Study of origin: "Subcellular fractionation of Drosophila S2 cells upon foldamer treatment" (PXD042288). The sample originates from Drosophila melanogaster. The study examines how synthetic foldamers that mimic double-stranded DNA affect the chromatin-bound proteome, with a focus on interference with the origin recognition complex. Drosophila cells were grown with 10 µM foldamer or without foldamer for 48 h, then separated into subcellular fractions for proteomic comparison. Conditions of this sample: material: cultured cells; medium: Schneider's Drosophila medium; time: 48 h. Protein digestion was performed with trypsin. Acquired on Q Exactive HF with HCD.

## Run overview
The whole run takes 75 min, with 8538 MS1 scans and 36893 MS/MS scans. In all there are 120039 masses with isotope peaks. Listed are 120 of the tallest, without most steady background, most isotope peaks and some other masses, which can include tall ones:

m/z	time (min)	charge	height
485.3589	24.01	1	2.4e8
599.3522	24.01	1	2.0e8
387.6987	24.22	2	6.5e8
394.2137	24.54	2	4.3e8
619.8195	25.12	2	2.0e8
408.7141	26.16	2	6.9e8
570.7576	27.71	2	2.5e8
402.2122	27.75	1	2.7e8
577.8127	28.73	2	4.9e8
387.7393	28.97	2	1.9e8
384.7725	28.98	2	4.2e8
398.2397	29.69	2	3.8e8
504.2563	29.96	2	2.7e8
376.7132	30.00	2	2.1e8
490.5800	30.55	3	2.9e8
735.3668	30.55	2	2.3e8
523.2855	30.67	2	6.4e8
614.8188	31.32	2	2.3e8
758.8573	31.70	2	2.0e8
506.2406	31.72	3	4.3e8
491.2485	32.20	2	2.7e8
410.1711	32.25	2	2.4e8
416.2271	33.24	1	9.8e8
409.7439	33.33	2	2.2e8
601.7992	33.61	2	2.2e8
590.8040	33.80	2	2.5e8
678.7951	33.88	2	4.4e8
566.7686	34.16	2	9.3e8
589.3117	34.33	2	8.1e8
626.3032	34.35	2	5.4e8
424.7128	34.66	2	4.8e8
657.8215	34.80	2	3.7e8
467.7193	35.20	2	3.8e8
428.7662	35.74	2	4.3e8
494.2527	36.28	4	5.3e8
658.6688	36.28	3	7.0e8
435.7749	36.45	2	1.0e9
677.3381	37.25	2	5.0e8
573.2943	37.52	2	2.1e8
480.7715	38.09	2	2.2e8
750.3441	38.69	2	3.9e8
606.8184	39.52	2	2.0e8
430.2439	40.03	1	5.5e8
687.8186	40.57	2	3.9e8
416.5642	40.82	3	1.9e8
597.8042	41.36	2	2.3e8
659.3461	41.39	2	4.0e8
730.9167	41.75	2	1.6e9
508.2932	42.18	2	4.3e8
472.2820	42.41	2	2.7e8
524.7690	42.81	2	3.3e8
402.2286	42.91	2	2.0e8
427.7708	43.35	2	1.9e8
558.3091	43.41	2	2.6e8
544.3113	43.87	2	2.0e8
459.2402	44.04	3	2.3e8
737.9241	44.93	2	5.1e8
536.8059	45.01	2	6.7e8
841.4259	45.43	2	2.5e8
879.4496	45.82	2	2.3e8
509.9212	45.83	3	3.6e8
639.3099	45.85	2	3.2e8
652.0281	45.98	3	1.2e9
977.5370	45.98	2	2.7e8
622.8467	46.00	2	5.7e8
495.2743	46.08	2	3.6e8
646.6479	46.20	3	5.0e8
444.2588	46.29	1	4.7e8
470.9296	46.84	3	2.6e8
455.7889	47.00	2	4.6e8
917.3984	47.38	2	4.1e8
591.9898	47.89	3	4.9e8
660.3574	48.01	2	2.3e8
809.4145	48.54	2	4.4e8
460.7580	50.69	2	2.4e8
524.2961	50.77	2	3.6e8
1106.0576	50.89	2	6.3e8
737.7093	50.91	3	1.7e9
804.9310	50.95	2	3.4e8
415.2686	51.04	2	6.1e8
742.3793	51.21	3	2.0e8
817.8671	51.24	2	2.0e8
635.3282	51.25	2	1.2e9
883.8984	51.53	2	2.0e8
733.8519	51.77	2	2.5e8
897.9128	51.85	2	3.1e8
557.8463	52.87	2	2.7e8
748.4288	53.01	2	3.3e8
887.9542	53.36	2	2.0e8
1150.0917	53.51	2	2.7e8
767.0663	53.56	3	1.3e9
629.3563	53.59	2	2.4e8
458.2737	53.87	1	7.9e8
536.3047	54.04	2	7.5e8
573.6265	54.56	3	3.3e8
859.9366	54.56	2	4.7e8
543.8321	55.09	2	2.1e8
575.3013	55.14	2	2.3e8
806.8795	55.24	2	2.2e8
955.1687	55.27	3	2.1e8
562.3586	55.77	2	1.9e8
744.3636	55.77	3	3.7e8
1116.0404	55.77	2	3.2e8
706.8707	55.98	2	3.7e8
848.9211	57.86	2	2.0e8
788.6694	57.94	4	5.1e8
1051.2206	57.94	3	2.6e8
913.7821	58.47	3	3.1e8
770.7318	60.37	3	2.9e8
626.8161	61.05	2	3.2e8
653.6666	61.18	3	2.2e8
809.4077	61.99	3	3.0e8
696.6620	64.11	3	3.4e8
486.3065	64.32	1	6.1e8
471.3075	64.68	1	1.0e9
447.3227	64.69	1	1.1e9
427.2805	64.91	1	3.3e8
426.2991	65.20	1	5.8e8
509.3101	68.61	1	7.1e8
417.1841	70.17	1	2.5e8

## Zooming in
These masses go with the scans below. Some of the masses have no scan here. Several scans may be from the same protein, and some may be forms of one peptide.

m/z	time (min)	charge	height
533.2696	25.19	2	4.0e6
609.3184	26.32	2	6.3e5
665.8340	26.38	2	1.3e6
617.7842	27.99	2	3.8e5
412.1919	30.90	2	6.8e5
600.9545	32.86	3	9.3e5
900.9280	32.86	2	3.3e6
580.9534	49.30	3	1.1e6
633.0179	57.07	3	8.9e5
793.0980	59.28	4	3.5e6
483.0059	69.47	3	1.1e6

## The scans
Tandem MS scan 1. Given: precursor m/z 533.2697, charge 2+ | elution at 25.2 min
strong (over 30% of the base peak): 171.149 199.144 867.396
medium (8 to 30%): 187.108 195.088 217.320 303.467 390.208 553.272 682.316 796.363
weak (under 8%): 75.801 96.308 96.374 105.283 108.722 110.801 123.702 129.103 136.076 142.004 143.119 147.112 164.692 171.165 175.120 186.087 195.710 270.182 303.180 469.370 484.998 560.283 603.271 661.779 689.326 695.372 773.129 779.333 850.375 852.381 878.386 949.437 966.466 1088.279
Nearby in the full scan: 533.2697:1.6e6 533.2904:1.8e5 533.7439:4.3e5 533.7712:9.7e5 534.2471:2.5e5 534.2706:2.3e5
What each peak is: y1 +R (175.120) | y2 +Q (303.180) | y3 +S (390.208) | y4 +Y (553.272) | y5 +E (682.316) | y6 +N (796.363) | y7 +A (867.396) | y8 +V (966.466) | b2 +VV (199.144) | b3 +A (270.182) | y6-NH3 (779.333) | y7-NH3 (850.375) | y8-NH3 (949.437) | a2 (171.149) | AN internal (186.087) | imm Y (136.076)
Best hit: VVANEYSQR
P(correct): 99%

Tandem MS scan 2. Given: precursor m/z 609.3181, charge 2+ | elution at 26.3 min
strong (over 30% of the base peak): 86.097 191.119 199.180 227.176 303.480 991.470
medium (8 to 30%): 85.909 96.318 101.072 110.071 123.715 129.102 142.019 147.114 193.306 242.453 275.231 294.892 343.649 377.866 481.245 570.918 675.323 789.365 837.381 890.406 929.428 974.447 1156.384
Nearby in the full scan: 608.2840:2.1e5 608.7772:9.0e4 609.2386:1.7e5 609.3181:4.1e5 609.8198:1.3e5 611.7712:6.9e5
What each peak is: y1 +K (147.114) | y4 +YNG (481.245) | y6 +GH (675.323) | y7 +N (789.365) | y8 +T (890.406) | y9 +T (991.470) | b2 +LL (227.176) | y1-H2O (129.102) | y9-NH3 (974.447) | a2 (199.180) | imm L/I (86.097) | imm H (110.071)
Best hit: LLTTNGHYNGK
P(correct): 99%

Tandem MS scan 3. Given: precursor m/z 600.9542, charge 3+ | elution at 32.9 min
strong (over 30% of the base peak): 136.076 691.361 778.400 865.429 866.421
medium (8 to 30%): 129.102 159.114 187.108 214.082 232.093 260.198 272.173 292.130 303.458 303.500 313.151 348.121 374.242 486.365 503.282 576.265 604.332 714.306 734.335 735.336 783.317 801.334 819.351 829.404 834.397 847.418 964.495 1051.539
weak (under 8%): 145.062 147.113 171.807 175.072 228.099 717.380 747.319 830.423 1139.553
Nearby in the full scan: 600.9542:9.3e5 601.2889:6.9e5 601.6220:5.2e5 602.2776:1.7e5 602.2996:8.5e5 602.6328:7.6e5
What each peak is: y1 +K (147.113) | y2 +L (260.198) | y3 +N (374.242) | y4 +E (503.282) | y5 +T (604.332) | y6 +S (691.361) | y7 +S (778.400) | y8 +S (865.429) | y9 +V (964.495) | y10 +S (1051.539) | b2 +SG (145.062) | b3 +S (232.093) | b7 (576.265) | y1-H2O (129.102) | y8-H2O (847.418) | b3-H2O (214.082) | b4-H2O (313.151) | b10-H2O (819.351) | SV-CO internal (159.114) | SS internal (175.072) | SV internal (187.108)
Best hit: SGSVSSASSSVSSSTENLK
P(correct): 99%

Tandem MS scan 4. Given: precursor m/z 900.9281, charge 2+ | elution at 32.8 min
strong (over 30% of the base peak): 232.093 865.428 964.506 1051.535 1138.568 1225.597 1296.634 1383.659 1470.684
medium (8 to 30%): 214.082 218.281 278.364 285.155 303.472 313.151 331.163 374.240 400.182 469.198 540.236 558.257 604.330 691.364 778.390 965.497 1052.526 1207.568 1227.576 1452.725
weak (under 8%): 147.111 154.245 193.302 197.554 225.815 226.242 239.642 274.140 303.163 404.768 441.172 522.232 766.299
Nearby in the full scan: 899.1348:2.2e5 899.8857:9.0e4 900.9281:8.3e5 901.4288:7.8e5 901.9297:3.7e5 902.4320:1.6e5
Same neutral mass as scan 3, in a different charge state and at about the same time. Recurring here: scan 3's y1, y3, y5, y6, y7, y8, y9 and y10.
What each peak is: y1 +K (147.111) | y3 +NL (374.240) | y5 +TE (604.330) | y6 +S (691.364) | y7 +S (778.390) | y8 +S (865.428) | y9 +V (964.506) | y10 +S (1051.535) | y11 +S (1138.568) | y12 +S (1225.597) | y13 +A (1296.634) | y14 +S (1383.659) | y15 +S (1470.684) | b3 +SGS (232.093) | b4 +V (331.163) | y12-H2O (1207.568) | b3-H2O (214.082) | b4-H2O (313.151) | b5-H2O (400.182) | b7-H2O (558.257) | SVS internal (274.140)
Best hit: SGSVSSASSSVSSSTENLK
P(correct): 99%

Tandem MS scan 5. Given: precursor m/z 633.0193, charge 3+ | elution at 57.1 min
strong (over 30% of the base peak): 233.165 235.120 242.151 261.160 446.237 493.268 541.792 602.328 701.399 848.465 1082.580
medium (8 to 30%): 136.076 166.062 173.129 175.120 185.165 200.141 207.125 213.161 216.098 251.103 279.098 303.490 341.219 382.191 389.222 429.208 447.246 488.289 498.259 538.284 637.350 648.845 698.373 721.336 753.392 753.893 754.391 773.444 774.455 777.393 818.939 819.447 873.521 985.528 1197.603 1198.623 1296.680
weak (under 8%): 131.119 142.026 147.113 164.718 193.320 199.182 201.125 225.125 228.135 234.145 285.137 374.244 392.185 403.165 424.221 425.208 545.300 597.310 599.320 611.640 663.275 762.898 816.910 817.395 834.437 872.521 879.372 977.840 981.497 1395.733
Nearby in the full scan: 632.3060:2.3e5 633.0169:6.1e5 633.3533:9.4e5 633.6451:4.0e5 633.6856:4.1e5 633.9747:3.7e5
What each peak is: y1 +R (175.120) | y4 +PSS (446.237) | y5 +V (545.300) | y6 +G (602.328) | y7 +V (701.399) | y8 +F (848.465) | y9 +H (985.528) | y9^2+ (493.268) | y10 +P (1082.580) | y10^2+ (541.792) | y11 +D (1197.603) | y12 +V (1296.680) | y12^2+ (648.845) | y13 +V (1395.733) | y13^2+ (698.373) | y15^2+ +LQ (818.939) | b2 +IF (261.160) | b3 +L (374.244) | y4-NH3 (429.208) | y14-H2O^2+ (753.392) | y14-NH3^2+ (753.893) | a2 (233.165) | QV-CO internal (200.141) | PH-CO internal (207.125) | QV internal (228.135) | PH internal (235.120) | LQ internal (242.151) | HF internal (285.137) | LQV internal (341.219) | PHF internal (382.191) | FLQ internal (389.222) | FLQV internal (488.289) | PHFVGV internal (637.350) | y14-NH3^2+ 13C (754.391) | y15^2+ 13C (819.447)
Best hit: IFLQVVDPHFVGVPSSR
P(correct): 99%

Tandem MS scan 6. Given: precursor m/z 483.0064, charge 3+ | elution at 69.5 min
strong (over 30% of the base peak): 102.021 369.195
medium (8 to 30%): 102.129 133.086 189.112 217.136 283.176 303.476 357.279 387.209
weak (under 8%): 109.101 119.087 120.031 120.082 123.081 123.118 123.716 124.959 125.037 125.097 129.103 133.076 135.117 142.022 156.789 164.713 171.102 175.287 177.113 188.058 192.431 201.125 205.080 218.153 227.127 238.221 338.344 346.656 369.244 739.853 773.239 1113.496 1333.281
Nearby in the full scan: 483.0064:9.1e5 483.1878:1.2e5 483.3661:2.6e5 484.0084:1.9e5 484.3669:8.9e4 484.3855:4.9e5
What each peak is: none
Best hit: no peptide assigned

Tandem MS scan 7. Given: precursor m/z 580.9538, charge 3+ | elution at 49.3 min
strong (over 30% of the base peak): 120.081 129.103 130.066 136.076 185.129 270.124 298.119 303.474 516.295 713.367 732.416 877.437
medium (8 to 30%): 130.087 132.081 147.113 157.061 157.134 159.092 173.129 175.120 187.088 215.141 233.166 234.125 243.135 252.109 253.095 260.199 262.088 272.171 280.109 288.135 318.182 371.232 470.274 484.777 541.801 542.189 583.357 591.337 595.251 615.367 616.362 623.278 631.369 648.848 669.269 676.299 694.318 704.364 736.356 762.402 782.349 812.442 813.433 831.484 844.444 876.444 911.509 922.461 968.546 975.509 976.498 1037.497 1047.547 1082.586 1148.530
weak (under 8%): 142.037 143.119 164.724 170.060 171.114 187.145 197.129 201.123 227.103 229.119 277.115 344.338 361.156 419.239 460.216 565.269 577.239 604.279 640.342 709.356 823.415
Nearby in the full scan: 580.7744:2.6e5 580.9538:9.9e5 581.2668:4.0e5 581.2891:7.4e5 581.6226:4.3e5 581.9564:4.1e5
What each peak is: y1 +K (147.113) | y2 +L (260.199) | y5 +LEE (631.369) | y6 +T (732.416) | y7 +V (831.484) | y8 +H (968.546) | y8^2+ (484.777) | y9 +N (1082.586) | y9^2+ (541.801) | y10^2+ +V (591.337) | y11^2+ +D (648.848) | y12^2+ +E (713.367) | y1-H2O (129.103) | y1-NH3 (130.087) | y3-H2O (371.232) | y11-NH3^2+ (640.342) | y12-H2O^2+ (704.364) | b2-H2O (298.119) | b4-H2O (542.189) | a2 (288.135) | imm W (159.092)
Best hit: EWEDVNHVTLEELK
P(correct): 99%

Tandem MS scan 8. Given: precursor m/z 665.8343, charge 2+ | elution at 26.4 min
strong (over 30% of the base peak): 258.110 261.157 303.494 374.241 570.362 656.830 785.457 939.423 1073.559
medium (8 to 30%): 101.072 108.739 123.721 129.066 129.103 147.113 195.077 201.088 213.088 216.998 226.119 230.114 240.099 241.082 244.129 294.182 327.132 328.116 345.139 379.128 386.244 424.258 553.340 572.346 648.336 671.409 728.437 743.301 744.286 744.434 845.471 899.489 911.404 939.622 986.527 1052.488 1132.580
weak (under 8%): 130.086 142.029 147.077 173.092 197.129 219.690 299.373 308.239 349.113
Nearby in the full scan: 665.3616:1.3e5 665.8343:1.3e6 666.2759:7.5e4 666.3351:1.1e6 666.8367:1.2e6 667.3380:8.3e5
What each peak is: y1 +K (147.113) | y2 +N (261.157) | y3 +I (374.241) | y5 +PV (570.362) | y6 +T (671.409) | y7 +G (728.437) | y8 +G (785.457) | y9 +N (899.489) | y10 +S (986.527) | y11 +S (1073.559) | b2 +QE (258.110) | b3 +S (345.139) | y1-H2O (129.103) | y1-NH3 (130.086) | y2-NH3 (244.129) | y5-NH3 (553.340) | b2-H2O (240.099) | b2-NH3 (241.082) | b3-H2O (327.132) | b3-NH3 (328.116) | b8-H2O (743.301) | b8-NH3 (744.286) | b10-H2O (939.423) | b11-H2O (1052.488) | a1 (101.072) | a2 (230.114) | prec-H2O^2+ (656.830) | PV internal (197.129) | PVIN internal (424.258)
Best hit: QESSNGGTPVINK
P(correct): 99%

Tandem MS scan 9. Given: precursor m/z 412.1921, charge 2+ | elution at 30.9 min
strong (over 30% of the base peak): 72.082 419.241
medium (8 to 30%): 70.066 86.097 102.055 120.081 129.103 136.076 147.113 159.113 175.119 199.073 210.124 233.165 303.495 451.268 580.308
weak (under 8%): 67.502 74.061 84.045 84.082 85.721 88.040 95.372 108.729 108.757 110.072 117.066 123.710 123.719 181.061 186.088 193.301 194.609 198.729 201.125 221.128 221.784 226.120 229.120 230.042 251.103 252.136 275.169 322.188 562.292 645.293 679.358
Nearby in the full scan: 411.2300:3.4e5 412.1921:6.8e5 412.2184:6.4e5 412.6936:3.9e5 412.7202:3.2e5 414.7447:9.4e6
What each peak is: none
Best hit: none found

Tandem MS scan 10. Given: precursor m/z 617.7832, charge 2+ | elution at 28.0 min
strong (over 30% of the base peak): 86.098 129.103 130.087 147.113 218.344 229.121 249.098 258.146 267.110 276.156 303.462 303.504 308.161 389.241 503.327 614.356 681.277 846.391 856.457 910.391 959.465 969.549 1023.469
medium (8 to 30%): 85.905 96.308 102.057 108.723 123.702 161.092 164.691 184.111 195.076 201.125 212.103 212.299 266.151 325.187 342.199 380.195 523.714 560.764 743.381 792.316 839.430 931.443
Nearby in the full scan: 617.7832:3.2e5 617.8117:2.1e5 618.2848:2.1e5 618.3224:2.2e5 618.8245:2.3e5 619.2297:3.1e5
What each peak is: y1 +K (147.113) | y2 +E (276.156) | y5 +M[Oxidation]EE (681.277) | y7 +TQ (910.391) | y8 +L (1023.469) | y9^2+ +P (560.764) | b2 +NP (212.103) | b3 +L (325.187) | y1-H2O (129.103) | y1-NH3 (130.087) | y2-H2O (258.146) | y6-NH3 (792.316) | y7-CH4SO (846.391) | y8-CH4SO (959.465) | b2-NH3 (195.076) | b3-NH3 (308.161) | a2 (184.111) | imm L/I (86.098) | imm E (102.057)
Best hit: NPLTQM[Oxidation]EEEK
P(correct): 99%

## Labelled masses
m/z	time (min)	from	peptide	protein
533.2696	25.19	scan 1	VVANEYSQR	Jupiter
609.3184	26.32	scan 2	LLTTNGHYNGK	Jupiter
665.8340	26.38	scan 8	QESSNGGTPVINK	Jupiter
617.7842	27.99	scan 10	NPLTQM[Oxidation]EEEK	pnut
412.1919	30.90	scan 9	unknown	-
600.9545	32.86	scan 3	SGSVSSASSSVSSSTENLK	Jupiter
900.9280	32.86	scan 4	SGSVSSASSSVSSSTENLK	Jupiter
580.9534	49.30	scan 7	EWEDVNHVTLEELK	pnut
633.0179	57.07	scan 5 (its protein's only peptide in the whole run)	IFLQVVDPHFVGVPSSR	Ufsp1 (rests on one peptide)
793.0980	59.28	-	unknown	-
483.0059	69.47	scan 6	unknown	-

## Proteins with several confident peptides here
- Scans 1, 2, 3, 4 and 8: 4 peptides of Microtubule-associated protein Jupiter (Jupiter, Q9I7K0). These scans cover residues 126-155 and 174-195 of its 208 residues.
- Scans 7 and 10: 2 peptides of Protein peanut (pnut, P40797). These scans cover residues 425-434 and 501-514 of its 539 residues.